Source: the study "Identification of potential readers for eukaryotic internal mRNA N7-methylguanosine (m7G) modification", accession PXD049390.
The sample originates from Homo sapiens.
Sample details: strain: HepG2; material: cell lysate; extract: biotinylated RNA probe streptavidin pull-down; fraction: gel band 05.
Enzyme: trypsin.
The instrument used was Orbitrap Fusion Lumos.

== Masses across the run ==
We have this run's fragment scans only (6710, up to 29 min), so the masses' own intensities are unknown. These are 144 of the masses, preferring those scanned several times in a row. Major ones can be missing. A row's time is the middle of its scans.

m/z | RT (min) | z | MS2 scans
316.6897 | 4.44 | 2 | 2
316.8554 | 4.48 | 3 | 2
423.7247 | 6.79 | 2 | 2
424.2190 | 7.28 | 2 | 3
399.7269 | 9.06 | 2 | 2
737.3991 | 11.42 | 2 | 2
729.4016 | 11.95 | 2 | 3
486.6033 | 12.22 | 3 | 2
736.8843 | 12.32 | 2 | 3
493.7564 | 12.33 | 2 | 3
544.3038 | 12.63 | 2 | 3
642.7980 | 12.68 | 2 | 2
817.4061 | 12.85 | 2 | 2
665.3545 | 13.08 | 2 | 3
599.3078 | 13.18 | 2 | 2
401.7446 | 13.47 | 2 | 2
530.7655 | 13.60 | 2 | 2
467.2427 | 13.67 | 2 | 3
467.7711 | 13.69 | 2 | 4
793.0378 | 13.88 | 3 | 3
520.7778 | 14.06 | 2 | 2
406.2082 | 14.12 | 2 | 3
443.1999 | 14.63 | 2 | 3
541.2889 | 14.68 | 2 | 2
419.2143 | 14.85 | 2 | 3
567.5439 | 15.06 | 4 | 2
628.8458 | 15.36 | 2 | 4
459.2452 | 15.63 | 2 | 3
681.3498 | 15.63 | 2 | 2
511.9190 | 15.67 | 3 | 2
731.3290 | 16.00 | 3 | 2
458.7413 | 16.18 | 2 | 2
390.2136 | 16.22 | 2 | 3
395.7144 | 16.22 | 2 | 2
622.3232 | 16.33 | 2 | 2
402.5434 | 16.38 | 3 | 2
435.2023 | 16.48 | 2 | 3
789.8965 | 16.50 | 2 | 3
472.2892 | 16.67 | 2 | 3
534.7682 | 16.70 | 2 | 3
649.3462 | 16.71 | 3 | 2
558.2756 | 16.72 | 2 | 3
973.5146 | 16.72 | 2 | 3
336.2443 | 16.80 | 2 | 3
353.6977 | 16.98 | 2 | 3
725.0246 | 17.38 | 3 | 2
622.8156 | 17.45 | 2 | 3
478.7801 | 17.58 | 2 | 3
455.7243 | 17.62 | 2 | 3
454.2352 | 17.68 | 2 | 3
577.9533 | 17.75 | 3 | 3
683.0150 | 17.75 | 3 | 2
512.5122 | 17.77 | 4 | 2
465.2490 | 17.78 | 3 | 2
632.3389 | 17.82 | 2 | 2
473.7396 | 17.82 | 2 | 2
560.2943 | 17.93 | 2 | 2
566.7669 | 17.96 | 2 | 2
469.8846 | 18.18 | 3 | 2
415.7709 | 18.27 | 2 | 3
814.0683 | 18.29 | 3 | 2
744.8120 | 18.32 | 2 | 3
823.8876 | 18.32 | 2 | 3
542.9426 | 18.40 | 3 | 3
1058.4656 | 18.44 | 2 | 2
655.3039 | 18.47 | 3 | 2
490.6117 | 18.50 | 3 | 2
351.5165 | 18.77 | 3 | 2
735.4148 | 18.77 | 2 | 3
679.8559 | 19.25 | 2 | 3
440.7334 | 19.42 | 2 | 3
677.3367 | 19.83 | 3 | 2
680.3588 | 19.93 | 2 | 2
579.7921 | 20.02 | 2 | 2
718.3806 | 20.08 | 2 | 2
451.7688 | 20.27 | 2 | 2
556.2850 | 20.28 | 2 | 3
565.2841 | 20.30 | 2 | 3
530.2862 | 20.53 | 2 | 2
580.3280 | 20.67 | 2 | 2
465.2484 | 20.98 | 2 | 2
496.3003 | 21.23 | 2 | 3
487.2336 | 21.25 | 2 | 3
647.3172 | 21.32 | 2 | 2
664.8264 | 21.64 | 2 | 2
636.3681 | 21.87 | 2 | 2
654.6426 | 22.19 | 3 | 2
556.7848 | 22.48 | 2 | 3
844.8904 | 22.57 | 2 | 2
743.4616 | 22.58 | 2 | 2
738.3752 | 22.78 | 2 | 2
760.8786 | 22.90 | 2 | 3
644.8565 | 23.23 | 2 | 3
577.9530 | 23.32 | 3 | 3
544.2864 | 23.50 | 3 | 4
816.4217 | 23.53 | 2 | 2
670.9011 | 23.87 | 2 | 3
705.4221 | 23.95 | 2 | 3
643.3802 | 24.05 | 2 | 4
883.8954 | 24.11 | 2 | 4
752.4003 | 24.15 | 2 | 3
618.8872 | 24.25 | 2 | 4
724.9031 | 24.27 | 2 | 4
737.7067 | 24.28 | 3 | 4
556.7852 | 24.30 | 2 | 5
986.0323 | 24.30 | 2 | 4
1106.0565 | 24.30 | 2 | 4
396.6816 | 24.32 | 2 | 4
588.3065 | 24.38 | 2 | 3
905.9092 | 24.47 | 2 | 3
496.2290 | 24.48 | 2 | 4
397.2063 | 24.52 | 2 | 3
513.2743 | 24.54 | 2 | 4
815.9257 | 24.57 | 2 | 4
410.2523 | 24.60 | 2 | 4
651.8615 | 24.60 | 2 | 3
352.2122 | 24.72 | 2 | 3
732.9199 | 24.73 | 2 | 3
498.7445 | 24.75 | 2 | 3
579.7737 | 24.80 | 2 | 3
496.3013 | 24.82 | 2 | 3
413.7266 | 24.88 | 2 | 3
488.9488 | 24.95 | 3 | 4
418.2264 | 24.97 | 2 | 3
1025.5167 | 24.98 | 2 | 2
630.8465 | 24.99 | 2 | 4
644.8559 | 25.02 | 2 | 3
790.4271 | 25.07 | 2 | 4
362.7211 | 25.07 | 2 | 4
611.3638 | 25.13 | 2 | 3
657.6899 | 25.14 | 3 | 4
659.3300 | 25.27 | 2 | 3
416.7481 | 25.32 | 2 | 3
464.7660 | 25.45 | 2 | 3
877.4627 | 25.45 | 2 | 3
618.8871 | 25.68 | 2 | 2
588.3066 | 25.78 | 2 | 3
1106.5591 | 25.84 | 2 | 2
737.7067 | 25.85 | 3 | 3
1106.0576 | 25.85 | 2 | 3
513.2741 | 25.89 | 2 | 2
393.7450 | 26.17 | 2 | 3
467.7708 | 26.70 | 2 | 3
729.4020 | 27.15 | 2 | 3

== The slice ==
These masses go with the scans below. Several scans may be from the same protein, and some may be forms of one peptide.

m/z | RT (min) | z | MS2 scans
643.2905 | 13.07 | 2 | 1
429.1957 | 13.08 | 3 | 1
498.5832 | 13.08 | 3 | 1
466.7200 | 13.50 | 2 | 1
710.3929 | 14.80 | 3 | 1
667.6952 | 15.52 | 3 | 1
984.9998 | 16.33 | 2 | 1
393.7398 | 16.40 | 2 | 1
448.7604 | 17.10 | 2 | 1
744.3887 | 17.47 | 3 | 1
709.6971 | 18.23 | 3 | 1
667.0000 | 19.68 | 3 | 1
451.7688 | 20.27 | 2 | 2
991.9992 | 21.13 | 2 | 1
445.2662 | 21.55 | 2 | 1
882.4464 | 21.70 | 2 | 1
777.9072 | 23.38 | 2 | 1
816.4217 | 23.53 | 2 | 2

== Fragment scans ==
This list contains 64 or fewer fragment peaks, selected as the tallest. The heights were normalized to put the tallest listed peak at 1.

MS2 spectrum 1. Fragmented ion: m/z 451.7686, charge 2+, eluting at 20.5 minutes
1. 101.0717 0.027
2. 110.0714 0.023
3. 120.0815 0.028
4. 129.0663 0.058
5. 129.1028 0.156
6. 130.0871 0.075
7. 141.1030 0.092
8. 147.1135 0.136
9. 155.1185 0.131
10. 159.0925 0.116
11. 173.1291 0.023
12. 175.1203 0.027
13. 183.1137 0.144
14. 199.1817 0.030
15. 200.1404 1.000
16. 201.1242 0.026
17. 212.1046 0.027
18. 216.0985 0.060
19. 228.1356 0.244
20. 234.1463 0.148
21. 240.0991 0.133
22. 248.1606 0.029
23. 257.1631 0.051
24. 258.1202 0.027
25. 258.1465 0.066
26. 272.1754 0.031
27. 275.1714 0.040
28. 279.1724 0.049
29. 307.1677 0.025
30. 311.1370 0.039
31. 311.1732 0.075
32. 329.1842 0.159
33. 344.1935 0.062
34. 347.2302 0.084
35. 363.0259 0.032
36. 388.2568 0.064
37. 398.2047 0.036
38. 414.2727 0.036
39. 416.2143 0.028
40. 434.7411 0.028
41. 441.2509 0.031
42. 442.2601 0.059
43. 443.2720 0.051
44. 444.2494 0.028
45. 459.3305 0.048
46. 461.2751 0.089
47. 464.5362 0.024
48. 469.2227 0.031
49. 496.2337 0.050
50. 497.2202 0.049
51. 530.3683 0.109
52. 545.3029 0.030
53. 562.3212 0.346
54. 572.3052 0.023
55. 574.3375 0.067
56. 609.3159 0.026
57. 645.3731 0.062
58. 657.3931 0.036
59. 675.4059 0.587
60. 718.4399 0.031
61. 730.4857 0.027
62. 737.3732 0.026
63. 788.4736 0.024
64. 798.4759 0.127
Possible identities:
1. NIITNLSK	99%
From: DNA topoisomerase 1 (TOP1, P11387)
Matched peaks:
* 200.1404 = a2
* 675.4059 = y6
* 562.3212 = y5
* 228.1356 = b2
* 329.1842 = int(ITN)
* 129.1028 = y1-H2O
* 234.1463 = y2
* 183.1137 = int(LS-H2O)
* 147.1135 = y1
* 461.2751 = y4
* 347.2302 = y3
* 130.0871 = y1-NH3
* 311.1732 = int(ITN-H2O)
* 216.0985 = int(TN)
* 657.3931 = y6-H2O
* 545.3029 = y5-NH3
* 444.2494 = y4-NH3
* 416.2143 = int(TNLS)
* 201.1242 = int(LS)
* 173.1291 = int(LS-CO)

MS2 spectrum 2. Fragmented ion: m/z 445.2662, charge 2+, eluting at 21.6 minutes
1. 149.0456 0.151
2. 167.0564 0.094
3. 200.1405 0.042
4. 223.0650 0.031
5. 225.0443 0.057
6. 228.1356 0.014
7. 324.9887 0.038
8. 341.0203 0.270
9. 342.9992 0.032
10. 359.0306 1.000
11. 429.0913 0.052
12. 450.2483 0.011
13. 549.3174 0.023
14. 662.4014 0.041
Possible identities:
1. NIIVGFAR	85%
From: Propionyl-CoA carboxylase beta chain, mitochondrial (PCCB, P05166)
Matched peaks:
* 200.1405 = a2
* 662.4014 = y6
* 549.3174 = y5
* 228.1356 = b2
* 450.2483 = y4

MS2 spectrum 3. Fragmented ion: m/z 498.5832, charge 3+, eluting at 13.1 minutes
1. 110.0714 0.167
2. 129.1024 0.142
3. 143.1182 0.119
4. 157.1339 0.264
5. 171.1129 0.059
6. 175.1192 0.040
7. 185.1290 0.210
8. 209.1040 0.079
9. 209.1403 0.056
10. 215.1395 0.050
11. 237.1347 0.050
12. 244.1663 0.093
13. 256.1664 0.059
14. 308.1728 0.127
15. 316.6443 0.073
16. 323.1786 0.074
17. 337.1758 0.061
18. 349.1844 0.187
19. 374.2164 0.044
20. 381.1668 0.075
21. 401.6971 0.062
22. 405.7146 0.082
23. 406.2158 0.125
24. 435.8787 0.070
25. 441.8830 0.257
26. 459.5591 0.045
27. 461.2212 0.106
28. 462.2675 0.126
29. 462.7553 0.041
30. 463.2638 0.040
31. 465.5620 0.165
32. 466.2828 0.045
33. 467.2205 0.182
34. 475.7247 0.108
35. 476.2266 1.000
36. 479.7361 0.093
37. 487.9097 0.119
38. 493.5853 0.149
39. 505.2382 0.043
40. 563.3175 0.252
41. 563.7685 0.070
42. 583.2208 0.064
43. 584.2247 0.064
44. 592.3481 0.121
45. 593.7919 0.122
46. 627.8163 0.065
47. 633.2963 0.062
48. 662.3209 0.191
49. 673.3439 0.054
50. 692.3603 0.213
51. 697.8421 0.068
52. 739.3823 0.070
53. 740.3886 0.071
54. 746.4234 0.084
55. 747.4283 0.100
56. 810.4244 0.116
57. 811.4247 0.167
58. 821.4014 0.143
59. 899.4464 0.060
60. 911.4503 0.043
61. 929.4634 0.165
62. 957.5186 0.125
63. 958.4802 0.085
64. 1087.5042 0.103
Possible identities:
1. VAHVEHEETLSSR	99%
From: Glypican-3 (GPC3, P51654)
Matched peaks:
* 441.8830 = y11^3
* 563.3175 = y5
* 692.3603 = y6
* 662.3209 = y11^2
* 349.1844 = y3
* 110.0714 = imm. H
* 465.5620 = y12^3
* 821.4014 = y7
* 308.1728 = b3
* 462.2675 = y4
* 593.7919 = y10^2
* 143.1182 = a2
* 1087.5042 = y9
* 479.7361 = y8^2
* 697.8421 = y12^2
* 401.6971 = b7^2
* 337.1758 = b6^2
* 171.1129 = b2
* 673.3439 = b6
* 175.1192 = y1

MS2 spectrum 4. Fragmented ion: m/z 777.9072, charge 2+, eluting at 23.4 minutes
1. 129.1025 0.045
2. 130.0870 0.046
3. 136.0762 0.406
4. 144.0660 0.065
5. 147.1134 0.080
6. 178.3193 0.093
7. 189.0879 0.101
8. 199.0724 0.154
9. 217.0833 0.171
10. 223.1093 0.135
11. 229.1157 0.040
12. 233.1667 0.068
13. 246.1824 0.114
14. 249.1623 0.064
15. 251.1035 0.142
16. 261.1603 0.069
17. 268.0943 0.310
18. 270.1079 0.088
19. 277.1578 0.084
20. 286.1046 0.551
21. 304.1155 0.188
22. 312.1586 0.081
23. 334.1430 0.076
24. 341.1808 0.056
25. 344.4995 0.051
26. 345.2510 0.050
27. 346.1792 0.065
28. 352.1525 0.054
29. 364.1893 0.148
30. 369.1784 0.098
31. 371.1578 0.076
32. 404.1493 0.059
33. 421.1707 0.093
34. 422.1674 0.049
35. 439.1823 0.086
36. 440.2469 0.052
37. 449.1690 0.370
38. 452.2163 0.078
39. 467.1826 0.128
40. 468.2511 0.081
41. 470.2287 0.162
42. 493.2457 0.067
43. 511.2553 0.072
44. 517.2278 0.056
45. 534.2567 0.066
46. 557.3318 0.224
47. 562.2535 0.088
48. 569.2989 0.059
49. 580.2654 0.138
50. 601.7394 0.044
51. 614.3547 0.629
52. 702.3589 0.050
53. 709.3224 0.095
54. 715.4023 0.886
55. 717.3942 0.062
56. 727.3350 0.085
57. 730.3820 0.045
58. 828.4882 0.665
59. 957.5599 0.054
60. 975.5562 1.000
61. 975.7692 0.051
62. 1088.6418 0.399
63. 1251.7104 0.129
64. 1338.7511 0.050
Possible identities:
1. DTSYLFITGPDVVK	99%
From: Propionyl-CoA carboxylase beta chain, mitochondrial (PCCB, P05166)
Matched peaks:
* 975.5562 = y9
* 715.4023 = y7
* 828.4882 = y8
* 614.3547 = y6
* 286.1046 = b3-H2O
* 136.0762 = imm. Y
* 1088.6418 = y10
* 449.1690 = b4-H2O
* 557.3318 = y5
* 304.1155 = b3
* 217.0833 = b2
* 199.0724 = b2-H2O
* 364.1893 = int(SYL)
* 251.1035 = int(SY)
* 580.2654 = b5
* 223.1093 = int(SY-CO)
* 1251.7104 = y11
* 467.1826 = b4
* 246.1824 = y2
* 189.0879 = a2
* 369.1784 = int(GPDV)
* 709.3224 = b6-H2O
* 562.2535 = b5-H2O
* 270.1079 = int(GPD)
* 439.1823 = a4
* 727.3350 = b6
* 277.1578 = int(YL)
* 312.1586 = int(PDV)
* 147.1134 = y1
* 334.1430 = int(TSY-H2O)
* 371.1578 = int(TGPD)
* 511.2553 = int(SYLF)
* 261.1603 = int(LF)
* 233.1667 = int(LF-CO)
* 346.1792 = int(SYL-H2O)
* 249.1623 = int(YL-CO)
* 352.1525 = int(TSY)
* 345.2510 = y3
* 130.0870 = y1-NH3
* 129.1025 = y1-H2O

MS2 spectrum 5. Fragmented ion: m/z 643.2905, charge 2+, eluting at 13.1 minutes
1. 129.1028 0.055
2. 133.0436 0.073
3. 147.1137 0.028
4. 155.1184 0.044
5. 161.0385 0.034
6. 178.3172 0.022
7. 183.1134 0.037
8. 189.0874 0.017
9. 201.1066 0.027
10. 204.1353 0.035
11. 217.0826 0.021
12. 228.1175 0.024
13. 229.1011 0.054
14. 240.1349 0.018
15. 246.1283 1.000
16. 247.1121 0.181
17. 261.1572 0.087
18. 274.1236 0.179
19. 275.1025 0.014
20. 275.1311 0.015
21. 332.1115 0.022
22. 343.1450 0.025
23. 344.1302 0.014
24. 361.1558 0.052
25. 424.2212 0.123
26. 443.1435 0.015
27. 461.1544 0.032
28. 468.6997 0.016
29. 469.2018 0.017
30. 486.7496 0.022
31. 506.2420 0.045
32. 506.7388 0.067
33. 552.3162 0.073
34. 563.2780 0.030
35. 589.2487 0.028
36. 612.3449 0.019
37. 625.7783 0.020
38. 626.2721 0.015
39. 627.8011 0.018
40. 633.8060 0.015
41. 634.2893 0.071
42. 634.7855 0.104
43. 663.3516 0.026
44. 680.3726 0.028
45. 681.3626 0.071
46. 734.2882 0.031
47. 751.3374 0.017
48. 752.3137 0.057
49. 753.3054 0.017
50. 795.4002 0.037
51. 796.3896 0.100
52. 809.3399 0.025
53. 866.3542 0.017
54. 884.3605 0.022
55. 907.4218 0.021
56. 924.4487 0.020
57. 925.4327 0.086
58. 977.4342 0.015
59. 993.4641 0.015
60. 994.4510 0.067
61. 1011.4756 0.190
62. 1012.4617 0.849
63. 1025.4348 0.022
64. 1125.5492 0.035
Possible identities:
1. SWSTVTTEC[Carbamidomethyl]SK	90%
From: Titin (TTN, Q8WZ42)
Matched peaks:
* 246.1283 = a2
* 1012.4617 = y9
* 274.1236 = b2
* 634.7855 = precursor-NH3^2
* 925.4327 = y8
* 133.0436 = imm. C(cam)
* 634.2893 = precursor-H2O^2
* 994.4510 = y9-H2O
* 506.7388 = y9^2
* 129.1028 = y1-H2O
* 361.1558 = b3
* 147.1137 = y1
* 343.1450 = b3-H2O
* 907.4218 = y8-H2O
* 189.0874 = int(ST)
Another precursor seems to contribute: C[Carbamidomethyl]ISEDQKYGGK (2+), giving y2 204.1353, y3 261.1572, y4 424.2212, y5 552.3162, y7 795.4002, y8 924.4487, y9 1011.4756

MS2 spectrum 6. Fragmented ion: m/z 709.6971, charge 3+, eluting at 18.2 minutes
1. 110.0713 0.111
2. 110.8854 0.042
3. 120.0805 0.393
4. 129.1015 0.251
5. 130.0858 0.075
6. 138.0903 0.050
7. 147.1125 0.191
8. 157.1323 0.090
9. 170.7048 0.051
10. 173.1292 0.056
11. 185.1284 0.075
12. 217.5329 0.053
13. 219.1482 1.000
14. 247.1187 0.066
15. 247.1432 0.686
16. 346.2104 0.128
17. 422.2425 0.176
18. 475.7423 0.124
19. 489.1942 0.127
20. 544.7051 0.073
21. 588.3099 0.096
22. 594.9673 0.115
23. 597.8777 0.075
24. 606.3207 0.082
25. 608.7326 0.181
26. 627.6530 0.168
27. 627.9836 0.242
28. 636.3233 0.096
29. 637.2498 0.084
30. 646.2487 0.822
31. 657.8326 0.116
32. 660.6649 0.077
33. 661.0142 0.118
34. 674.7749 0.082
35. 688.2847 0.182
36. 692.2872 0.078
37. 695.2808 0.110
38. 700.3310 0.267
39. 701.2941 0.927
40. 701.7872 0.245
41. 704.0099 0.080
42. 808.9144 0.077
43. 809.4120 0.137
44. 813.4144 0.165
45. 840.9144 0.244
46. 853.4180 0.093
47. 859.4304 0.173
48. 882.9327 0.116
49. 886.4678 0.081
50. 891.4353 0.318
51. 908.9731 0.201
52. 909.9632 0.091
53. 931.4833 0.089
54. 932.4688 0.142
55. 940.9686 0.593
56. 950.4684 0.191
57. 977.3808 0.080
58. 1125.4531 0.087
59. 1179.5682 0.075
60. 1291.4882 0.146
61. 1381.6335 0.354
Possible identities:
1. FVVTGSKDETIHIYDM[Oxidation]KK	90%
From: p21-activated protein kinase-interacting protein 1 (PAK1IP1, Q9NWT1)
Matched peaks:
* 219.1482 = a2
* 247.1432 = b2
* 940.9686 = y16^2
* 120.0805 = imm. F
* 891.4353 = y15^2
* 700.3310 = y5
* 129.1015 = y1-H2O
* 840.9144 = y14^2
* 627.9836 = y16^3 isotope
* 908.9731 = y16-CH4SO^2
* 147.1125 = y1
* 950.4684 = y7
* 422.2425 = y3
* 627.6530 = y16^3
* 813.4144 = y6
* 932.4688 = y7-H2O
* 809.4120 = y14-CH4SO^2 isotope
* 346.2104 = b3
* 475.7423 = y7^2
* 882.9327 = y15-NH3^2
* 657.8326 = b12^2
* 110.0713 = imm. H
* 853.4180 = b15^2
* 704.0099 = precursor-NH3^3
* 808.9144 = y14-CH4SO^2
* 130.0858 = y1-NH3

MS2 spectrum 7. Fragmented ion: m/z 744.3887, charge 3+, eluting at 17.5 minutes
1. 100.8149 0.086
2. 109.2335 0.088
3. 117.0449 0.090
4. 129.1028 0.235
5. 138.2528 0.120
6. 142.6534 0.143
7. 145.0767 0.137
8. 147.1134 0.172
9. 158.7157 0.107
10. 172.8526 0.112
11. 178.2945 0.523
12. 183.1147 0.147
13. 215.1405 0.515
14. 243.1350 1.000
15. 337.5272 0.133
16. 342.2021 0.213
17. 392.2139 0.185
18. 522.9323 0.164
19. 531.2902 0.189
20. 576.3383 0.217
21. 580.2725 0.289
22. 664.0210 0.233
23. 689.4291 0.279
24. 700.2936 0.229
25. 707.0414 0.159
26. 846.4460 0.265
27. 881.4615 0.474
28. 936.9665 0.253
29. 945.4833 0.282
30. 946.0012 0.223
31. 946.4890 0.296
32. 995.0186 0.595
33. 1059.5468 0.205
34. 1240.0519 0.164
Possible identities:
1. LEVQATDREEN[Deamidated]KQIALGTSK	45%
2. LEVQATDREENKQ[Deamidated]IALGTSK	35%
The doubt is over which residue is modified.
From: DNA topoisomerase 1 (TOP1, P11387), if the peptide is right
Matched peaks (best match):
* 243.1350 = b2
* 995.0186 = y18^2
* 215.1405 = a2
* 881.4615 = y16^2
* 945.4833 = y17^2
* 689.4291 = y7
* 936.9665 = y17-NH3^2
* 129.1028 = y1-H2O
* 576.3383 = y6
* 342.2021 = b3
* 1059.5468 = y19^2
* 392.2139 = y4
* 147.1134 = y1

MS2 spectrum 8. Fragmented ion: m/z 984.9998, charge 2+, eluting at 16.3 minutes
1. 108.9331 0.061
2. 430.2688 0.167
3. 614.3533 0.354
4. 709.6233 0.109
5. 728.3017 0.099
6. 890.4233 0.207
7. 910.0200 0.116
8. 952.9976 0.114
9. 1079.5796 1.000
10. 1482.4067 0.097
Possible identities:
1. VADM[Oxidation]KESLPPAAEPSPVSK	60%
From: p21-activated protein kinase-interacting protein 1 (PAK1IP1, Q9NWT1), if the peptide is right
Matched peaks:
* 1079.5796 = y11
* 614.3533 = y6
* 890.4233 = b8
* 430.2688 = y4
* 952.9976 = precursor-CH4SO^2

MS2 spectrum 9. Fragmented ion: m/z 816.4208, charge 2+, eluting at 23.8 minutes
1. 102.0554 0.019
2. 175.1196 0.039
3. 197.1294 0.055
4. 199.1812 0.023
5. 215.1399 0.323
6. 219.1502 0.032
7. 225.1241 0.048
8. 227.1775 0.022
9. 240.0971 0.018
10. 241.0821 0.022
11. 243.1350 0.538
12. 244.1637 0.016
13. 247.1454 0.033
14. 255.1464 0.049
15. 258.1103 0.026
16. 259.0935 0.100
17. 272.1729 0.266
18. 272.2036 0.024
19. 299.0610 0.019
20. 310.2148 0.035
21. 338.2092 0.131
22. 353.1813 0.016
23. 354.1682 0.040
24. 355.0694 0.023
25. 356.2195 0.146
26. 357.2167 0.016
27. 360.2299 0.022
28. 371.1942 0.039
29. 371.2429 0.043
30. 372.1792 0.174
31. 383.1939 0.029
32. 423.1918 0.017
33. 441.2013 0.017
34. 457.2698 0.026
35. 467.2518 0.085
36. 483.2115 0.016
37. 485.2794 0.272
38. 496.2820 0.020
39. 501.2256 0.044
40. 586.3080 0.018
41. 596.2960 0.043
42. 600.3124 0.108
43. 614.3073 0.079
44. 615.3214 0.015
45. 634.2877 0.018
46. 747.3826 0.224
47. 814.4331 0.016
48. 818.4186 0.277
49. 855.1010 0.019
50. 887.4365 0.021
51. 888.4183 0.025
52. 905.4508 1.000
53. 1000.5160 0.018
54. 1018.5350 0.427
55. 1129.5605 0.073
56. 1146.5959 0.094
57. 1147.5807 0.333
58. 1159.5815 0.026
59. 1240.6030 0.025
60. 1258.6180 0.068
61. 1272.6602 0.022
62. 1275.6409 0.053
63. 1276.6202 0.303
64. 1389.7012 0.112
Possible identities: no reliable match
Some peaks fit a peptide that may have been co-isolated: ELLEQISAFDNVPR (2+), giving y1 175.1196, b2 243.1350, y2 272.1729, b3 356.2195, y3 371.2429, y4 485.2794, y5 600.3124, y6 747.3826, y7 818.4186, y8 905.4508, y9 1018.5350, y10 1146.5959, y11 1275.6409

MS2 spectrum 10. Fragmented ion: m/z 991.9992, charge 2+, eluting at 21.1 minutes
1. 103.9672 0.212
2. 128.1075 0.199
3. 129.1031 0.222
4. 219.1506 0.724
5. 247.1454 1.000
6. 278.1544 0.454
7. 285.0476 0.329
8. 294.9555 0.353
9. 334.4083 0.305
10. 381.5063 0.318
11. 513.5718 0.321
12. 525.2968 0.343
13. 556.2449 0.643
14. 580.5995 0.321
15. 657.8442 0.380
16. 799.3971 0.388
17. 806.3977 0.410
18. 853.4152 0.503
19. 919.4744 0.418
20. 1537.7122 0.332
Compared with scan 6, this peptide measures about 144.09 Da lighter. Recurring here: that scan's b2 and b12^2. Moved by the same mass: scan 6's y3 to 278.1544 (y2 here), y5 to 556.2449 (y4 here), y7 to 806.3977 (y6 here).
Possible identities:
1. FVVTGSKDETIHIYDMK	90%
From: p21-activated protein kinase-interacting protein 1 (PAK1IP1, Q9NWT1)
Matched peaks:
* 247.1454 = b2
* 219.1506 = a2
* 556.2449 = y4
* 278.1544 = y2
* 919.4744 = y7
* 806.3977 = y6
* 657.8442 = b12^2
* 129.1031 = y1-H2O

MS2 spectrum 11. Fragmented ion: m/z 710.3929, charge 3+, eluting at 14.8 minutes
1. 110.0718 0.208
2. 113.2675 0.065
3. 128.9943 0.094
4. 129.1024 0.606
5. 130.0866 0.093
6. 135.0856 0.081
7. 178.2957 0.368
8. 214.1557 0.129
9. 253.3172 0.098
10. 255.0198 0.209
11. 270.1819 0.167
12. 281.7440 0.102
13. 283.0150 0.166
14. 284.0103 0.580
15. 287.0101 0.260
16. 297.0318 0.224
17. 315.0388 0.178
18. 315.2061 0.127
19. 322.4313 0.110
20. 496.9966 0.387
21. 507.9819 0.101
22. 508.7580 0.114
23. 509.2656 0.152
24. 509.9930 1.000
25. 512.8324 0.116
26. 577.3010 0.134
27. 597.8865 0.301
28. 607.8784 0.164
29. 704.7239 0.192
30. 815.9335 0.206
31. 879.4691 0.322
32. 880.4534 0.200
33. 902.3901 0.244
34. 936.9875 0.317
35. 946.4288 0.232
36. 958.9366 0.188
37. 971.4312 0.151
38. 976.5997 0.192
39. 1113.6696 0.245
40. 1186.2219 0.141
Possible identities:
1. KKIEHGALVHHSGTITC[Carbamidomethyl]LK	90%
From: p21-activated protein kinase-interacting protein 1 (PAK1IP1, Q9NWT1)
Matched peaks:
* 129.1024 = b2^2
* 879.4691 = y8
* 936.9875 = y17^2
* 1113.6696 = b10
* 110.0718 = imm. H
* 815.9335 = y15^2
* 880.4534 = y16^2
* 976.5997 = b9
* 704.7239 = precursor-NH3^3
* 577.3010 = y10^2
* 508.7580 = y9^2
* 130.0866 = y1-NH3

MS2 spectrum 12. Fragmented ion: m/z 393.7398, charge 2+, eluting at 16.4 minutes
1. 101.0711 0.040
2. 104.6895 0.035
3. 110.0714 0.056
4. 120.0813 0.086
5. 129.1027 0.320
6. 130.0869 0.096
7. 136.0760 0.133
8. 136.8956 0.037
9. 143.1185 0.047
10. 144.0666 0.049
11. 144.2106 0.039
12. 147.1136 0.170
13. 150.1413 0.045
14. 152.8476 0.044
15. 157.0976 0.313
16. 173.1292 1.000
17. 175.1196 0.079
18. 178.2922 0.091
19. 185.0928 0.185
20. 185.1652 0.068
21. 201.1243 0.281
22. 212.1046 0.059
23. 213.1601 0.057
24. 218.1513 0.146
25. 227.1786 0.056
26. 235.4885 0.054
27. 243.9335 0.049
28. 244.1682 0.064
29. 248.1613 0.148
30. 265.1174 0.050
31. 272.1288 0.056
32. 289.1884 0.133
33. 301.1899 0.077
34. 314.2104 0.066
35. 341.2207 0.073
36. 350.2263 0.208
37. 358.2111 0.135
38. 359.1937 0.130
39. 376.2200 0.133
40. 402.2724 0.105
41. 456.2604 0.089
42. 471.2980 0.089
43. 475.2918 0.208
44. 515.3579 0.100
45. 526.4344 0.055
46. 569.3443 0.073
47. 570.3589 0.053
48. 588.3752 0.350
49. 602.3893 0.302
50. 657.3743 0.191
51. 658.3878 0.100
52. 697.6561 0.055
Possible identities:
1. SPSILAAK	99%
From: Zinc finger protein 385B (ZNF385B, Q569K4)
Matched peaks:
* 129.1027 = y1-H2O
* 157.0976 = a2
* 602.3893 = y6
* 201.1243 = y2-NH3
* 350.2263 = y7^2
* 185.0928 = b2
* 147.1136 = y1
* 218.1513 = y2
* 289.1884 = y3
* 402.2724 = y4
* 515.3579 = y5
* 130.0869 = y1-NH3
* 341.2207 = y7-H2O^2
* 314.2104 = int(SIL)
* 272.1288 = b3

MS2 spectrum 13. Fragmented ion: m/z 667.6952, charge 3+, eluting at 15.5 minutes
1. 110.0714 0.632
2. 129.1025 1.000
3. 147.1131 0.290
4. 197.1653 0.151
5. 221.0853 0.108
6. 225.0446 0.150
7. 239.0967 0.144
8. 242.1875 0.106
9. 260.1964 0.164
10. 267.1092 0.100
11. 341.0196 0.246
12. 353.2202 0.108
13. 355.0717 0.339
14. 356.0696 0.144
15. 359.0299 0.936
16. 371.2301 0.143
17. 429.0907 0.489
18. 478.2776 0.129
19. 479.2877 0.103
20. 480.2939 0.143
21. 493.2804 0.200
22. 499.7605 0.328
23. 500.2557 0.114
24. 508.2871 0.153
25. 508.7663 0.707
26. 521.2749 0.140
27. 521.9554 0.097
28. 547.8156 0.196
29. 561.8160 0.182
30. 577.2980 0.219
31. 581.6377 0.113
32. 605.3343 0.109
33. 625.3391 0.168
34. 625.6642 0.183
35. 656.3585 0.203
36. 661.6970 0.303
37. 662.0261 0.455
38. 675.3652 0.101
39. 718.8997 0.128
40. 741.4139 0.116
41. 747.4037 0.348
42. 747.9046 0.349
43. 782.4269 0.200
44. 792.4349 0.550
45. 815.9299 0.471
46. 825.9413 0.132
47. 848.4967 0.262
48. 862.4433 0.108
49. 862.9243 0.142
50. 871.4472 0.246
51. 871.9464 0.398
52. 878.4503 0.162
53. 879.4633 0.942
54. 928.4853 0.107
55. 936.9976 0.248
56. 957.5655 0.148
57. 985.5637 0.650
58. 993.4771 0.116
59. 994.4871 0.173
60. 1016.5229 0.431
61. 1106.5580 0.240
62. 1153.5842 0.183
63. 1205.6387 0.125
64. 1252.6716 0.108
Compared with scan 11, this peptide measures about 128.09 Da lighter. Shared peaks include that scan's y8, y9^2, y10^2, y15^2 and y17^2. Moved by the same mass: that scan's b9 to 848.4967 (b8 here), b10 to 985.5637 (b9 here).
Possible identities:
1. KIEHGALVHHSGTITC[Carbamidomethyl]LK	99%
From: p21-activated protein kinase-interacting protein 1 (PAK1IP1, Q9NWT1)
Matched peaks:
* 129.1025 = y1-H2O
* 879.4633 = y8
* 508.7663 = y9^2
* 985.5637 = b9
* 110.0714 = imm. H
* 792.4349 = y7
* 815.9299 = y15^2
* 662.0261 = precursor-NH3^3
* 1016.5229 = y9
* 871.9464 = y16-NH3^2
* 747.9046 = y14^2 isotope
* 747.4037 = y14^2
* 499.7605 = y9-H2O^2
* 661.6970 = precursor-H2O^3
* 147.1131 = y1
* 848.4967 = b8
* 936.9976 = y17^2
* 871.4472 = b16^2
* 577.2980 = y10^2
* 493.2804 = b9^2
* 782.4269 = b15-H2O^2
* 1153.5842 = y10
* 561.8160 = b10^2
* 260.1964 = y2
* 508.2871 = b4
* 957.5655 = a9
* 480.2939 = a4
* 371.2301 = b3
* 862.9243 = b16-NH3^2
* 521.2749 = y4
* 718.8997 = y13^2
* 500.2557 = y9-NH3^2
* 605.3343 = b11^2
* 862.4433 = y8-NH3
* 1252.6716 = y11
* 353.2202 = b3-H2O
* 928.4853 = y17-NH3^2
* 242.1875 = b2
* 675.3652 = b13-H2O^2
* 267.1092 = int(EH)

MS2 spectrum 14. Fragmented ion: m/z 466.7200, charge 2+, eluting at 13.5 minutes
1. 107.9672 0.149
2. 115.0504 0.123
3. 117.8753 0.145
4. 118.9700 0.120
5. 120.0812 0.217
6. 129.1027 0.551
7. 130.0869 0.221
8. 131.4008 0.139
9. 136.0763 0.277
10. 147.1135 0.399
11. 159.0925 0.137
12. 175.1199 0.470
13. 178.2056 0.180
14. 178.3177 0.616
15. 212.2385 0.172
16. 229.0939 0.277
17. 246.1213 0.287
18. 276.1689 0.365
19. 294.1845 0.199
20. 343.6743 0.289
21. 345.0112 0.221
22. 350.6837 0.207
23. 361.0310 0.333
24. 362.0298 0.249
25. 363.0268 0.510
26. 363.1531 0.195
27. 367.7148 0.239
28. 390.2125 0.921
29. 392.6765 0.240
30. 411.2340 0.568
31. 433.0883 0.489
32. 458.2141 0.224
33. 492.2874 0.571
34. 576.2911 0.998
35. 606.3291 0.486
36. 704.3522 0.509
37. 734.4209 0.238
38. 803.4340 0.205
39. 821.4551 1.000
Possible identities:
1. GGNQWNTR	99%
From: Isoform 2 of Band 4.1-like protein 5 (EPB41L5, Q9HCM4-2)
Matched peaks:
* 576.2911 = y4
* 390.2125 = y3
* 704.3522 = y5
* 175.1199 = y1
* 276.1689 = y2
* 343.6743 = y5-H2O^2
* 229.0939 = b3
* 458.2141 = precursor-NH3^2
* 159.0925 = imm. W
* 115.0504 = b2

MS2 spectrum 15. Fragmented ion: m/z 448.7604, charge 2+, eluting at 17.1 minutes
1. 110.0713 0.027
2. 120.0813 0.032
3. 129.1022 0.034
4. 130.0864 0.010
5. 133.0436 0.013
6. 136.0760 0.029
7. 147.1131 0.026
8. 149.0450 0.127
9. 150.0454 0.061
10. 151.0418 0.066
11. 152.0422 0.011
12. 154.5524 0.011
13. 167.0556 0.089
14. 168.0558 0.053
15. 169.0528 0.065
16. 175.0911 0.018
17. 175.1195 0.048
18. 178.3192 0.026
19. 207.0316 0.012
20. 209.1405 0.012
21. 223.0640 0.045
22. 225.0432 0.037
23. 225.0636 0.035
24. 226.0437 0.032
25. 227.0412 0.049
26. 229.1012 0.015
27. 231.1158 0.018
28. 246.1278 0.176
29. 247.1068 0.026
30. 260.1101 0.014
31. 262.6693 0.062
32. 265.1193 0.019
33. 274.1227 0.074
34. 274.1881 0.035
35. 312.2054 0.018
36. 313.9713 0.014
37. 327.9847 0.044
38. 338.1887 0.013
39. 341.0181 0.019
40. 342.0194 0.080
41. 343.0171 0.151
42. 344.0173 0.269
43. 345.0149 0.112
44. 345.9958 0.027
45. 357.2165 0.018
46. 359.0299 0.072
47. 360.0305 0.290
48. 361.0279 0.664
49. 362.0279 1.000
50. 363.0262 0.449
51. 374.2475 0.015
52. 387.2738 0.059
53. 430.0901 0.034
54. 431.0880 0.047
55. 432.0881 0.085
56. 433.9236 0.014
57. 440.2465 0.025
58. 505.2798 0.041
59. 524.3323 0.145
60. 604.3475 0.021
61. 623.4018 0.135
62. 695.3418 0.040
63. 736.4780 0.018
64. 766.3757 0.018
Possible identities:
1. C[Carbamidomethyl]LVHIVR	99%
From: Zinc finger CCCH domain-containing protein 7B (ZC3H7B, Q9UGR2)
Matched peaks:
* 246.1278 = a2
* 524.3323 = y4
* 623.4018 = y5
* 274.1227 = b2
* 262.6693 = y4^2
* 387.2738 = y3
* 175.1195 = y1
* 274.1881 = y2
* 110.0713 = imm. H
* 440.2465 = precursor-NH3^2
* 736.4780 = y6
* 312.2054 = y5^2
* 133.0436 = a1

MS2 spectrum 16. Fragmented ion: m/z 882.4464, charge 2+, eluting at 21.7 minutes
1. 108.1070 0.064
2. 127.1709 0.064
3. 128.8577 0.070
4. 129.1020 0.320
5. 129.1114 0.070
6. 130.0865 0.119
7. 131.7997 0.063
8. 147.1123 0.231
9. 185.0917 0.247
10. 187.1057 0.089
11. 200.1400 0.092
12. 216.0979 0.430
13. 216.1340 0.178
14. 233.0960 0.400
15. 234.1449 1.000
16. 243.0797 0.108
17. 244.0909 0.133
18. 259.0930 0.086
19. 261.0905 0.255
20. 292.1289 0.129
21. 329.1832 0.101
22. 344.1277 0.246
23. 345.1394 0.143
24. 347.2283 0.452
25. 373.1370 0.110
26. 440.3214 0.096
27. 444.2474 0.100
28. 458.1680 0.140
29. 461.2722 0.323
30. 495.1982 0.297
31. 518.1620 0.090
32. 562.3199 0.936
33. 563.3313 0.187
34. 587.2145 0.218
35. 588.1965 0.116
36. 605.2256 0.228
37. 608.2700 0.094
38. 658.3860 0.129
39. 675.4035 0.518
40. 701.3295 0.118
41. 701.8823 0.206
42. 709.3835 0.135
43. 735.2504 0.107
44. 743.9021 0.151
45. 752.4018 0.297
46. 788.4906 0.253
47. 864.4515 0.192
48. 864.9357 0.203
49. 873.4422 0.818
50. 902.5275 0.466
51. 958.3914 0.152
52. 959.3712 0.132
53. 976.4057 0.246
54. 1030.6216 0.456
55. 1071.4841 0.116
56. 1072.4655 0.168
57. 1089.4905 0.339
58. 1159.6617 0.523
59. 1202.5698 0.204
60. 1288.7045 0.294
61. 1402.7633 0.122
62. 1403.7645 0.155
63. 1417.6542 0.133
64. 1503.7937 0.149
Compared with scan 1, this peptide measures about 861.36 Da heavier. Shared peaks include scan 1's y1, y2, y3, y4, y5 and y6. Shifted by that mass: scan 1's b2 to 1089.4905 (b9 here).
Possible identities:
1. EMTNEEKNIITNLSK	99%
From: DNA topoisomerase 1 (TOP1, P11387)
Matched peaks:
* 234.1449 = y2
* 562.3199 = y5
* 873.4422 = precursor-H2O^2
* 1159.6617 = y10
* 675.4035 = y6
* 902.5275 = y8
* 1030.6216 = y9
* 347.2283 = y3
* 216.0979 = int(TN)
* 233.0960 = a2
* 1089.4905 = b9
* 461.2722 = y4
* 129.1020 = y1-H2O
* 752.4018 = y13^2
* 1288.7045 = y11
* 261.0905 = b2
* 788.4906 = y7
* 976.4057 = b8
* 344.1277 = b3-H2O
* 147.1123 = y1
* 605.2256 = b5
* 587.2145 = b5-H2O
* 701.8823 = y12^2
* 1202.5698 = b10
* 216.1340 = y2-H2O
* 1072.4655 = b9-NH3
* 1403.7645 = y12 isotope
* 958.3914 = b8-H2O
* 743.9021 = y13-NH3^2
* 1503.7937 = y13
* 345.1394 = int(TNE)
* 458.1680 = b4-H2O
* 1417.6542 = b12
* 244.0909 = int(NE)
* 959.3712 = b8-NH3
* 658.3860 = y6-NH3
* 1402.7633 = y12
* 130.0865 = y1-NH3
* 1071.4841 = b9-H2O
* 588.1965 = b5-NH3
* 373.1370 = int(NEE)
* 243.0797 = b2-H2O
* 329.1832 = int(ITN)
* 444.2474 = y4-NH3
* 259.0930 = int(EE)

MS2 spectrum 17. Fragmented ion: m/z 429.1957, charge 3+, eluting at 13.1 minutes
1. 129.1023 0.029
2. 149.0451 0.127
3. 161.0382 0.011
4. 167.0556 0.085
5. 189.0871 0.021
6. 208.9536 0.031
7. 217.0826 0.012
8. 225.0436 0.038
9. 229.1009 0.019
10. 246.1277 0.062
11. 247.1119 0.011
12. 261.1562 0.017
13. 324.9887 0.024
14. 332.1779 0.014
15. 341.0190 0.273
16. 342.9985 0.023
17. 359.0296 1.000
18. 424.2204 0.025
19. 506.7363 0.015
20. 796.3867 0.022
Possible identities:
1. SWSTVTTEC[Carbamidomethyl]SK	60%
From: Titin (TTN, Q8WZ42), if the peptide is right
Matched peaks:
* 246.1277 = a2
* 129.1023 = y1-H2O
* 506.7363 = y9^2

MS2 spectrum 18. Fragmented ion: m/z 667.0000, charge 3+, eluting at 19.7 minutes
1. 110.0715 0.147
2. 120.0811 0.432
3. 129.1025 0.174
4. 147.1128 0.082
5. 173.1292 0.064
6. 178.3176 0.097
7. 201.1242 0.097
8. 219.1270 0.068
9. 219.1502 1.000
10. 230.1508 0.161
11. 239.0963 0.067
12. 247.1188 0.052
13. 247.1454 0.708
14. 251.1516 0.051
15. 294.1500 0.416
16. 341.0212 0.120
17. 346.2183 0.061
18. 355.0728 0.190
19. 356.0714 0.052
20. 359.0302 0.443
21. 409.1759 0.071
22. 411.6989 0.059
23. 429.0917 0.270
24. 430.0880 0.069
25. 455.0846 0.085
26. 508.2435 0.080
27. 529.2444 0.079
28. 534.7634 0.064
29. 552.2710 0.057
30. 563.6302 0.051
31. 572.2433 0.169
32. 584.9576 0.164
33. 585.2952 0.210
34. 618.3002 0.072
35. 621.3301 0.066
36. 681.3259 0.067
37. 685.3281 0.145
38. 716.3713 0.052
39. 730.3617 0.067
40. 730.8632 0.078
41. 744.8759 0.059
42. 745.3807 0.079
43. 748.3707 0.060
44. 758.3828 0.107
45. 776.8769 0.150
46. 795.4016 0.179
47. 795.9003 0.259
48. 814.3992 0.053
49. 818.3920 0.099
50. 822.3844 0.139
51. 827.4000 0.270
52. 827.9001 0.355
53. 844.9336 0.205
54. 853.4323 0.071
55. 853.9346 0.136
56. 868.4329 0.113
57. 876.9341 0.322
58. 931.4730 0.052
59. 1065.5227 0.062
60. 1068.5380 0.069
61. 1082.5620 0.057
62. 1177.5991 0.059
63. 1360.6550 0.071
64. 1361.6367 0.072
Compared with scan 10, this peptide measures about 15.99 Da heavier. Shared peaks include scan 10's b2. Shifted by that mass: scan 10's y2 to 294.1500, y4 to 572.2433, y6 to 822.3844.
Possible identities:
1. FVVTGSKDETIHIYDM[Oxidation]K	99%
From: p21-activated protein kinase-interacting protein 1 (PAK1IP1, Q9NWT1)
Matched peaks:
* 219.1502 = a2
* 247.1454 = b2
* 120.0811 = imm. F
* 294.1500 = y2
* 827.9001 = y14^2 isotope
* 876.9341 = y15^2
* 827.4000 = y14^2
* 795.9003 = y14-CH4SO^2 isotope
* 585.2952 = y15^3 isotope
* 844.9336 = b15-NH3^2
* 795.4016 = y14-CH4SO^2
* 129.1025 = y1-H2O
* 572.2433 = y4
* 584.9576 = y15^3
* 230.1508 = y2-CH4SO
* 776.8769 = y13^2
* 110.0715 = imm. H
* 685.3281 = y5
* 822.3844 = y6
* 853.9346 = b15^2 isotope
* 868.4329 = y15-NH3^2
* 818.3920 = y14-H2O^2
* 201.1242 = int(VT)
* 147.1128 = y1
* 508.2435 = y4-CH4SO
* 745.3807 = y13-CH4SO^2 isotope
* 529.2444 = int(HIYD)
* 409.1759 = y3
* 853.4323 = b15^2
* 621.3301 = y5-CH4SO
* 173.1292 = int(VT-CO)
* 346.2183 = b3
* 748.3707 = y12^2
* 744.8759 = y13-CH4SO^2
* 1177.5991 = b11
* 411.6989 = y6^2
* 251.1516 = int(IH)

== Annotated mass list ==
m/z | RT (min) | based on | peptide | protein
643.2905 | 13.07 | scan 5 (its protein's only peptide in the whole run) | SWSTVTTEC[Carbamidomethyl]SK | TTN (rests on one peptide)
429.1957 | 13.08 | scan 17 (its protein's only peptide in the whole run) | SWSTVTTEC[Carbamidomethyl]SK (uncertain) | TTN, if the peptide is right (rests on one peptide)
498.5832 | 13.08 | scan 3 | VAHVEHEETLSSR | GPC3
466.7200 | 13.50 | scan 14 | GGNQWNTR | EPB41L5
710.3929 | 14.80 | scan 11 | KKIEHGALVHHSGTITC[Carbamidomethyl]LK | PAK1IP1
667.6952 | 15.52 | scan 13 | KIEHGALVHHSGTITC[Carbamidomethyl]LK | PAK1IP1
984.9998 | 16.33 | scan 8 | VADM[Oxidation]KESLPPAAEPSPVSK (uncertain) | PAK1IP1, if the peptide is right
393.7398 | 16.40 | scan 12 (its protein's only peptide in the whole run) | SPSILAAK | ZNF385B (rests on one peptide)
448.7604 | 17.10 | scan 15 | C[Carbamidomethyl]LVHIVR | ZC3H7B
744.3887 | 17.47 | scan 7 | LEVQATDREEN[Deamidated]KQIALGTSK (only a guess) | TOP1, if the peptide is right
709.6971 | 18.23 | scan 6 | FVVTGSKDETIHIYDM[Oxidation]KK | PAK1IP1
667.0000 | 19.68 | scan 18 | FVVTGSKDETIHIYDM[Oxidation]K | PAK1IP1
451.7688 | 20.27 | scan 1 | NIITNLSK | TOP1
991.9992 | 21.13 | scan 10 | FVVTGSKDETIHIYDMK | PAK1IP1
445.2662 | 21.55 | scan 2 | NIIVGFAR | PCCB
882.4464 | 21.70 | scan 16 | EMTNEEKNIITNLSK | TOP1
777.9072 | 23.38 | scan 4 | DTSYLFITGPDVVK | PCCB
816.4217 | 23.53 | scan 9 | unknown | -

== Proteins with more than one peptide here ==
- Scans 1 and 16: 2 peptides of DNA topoisomerase 1 (TOP1, P11387). These scans cover residues 285-299 of its 765 residues. Scan 7 may belong here too.
- Scans 2 and 4: 2 peptides of Propionyl-CoA carboxylase beta chain, mitochondrial (PCCB, P05166). These scans cover residues 219-232 and 339-346 of its 539 residues.
- Scans 6, 10, 11, 13 and 18: 4 peptides of p21-activated protein kinase-interacting protein 1 (PAK1IP1, Q9NWT1). These scans cover residues 54-89 of its 392 residues. Scan 8 may belong here too.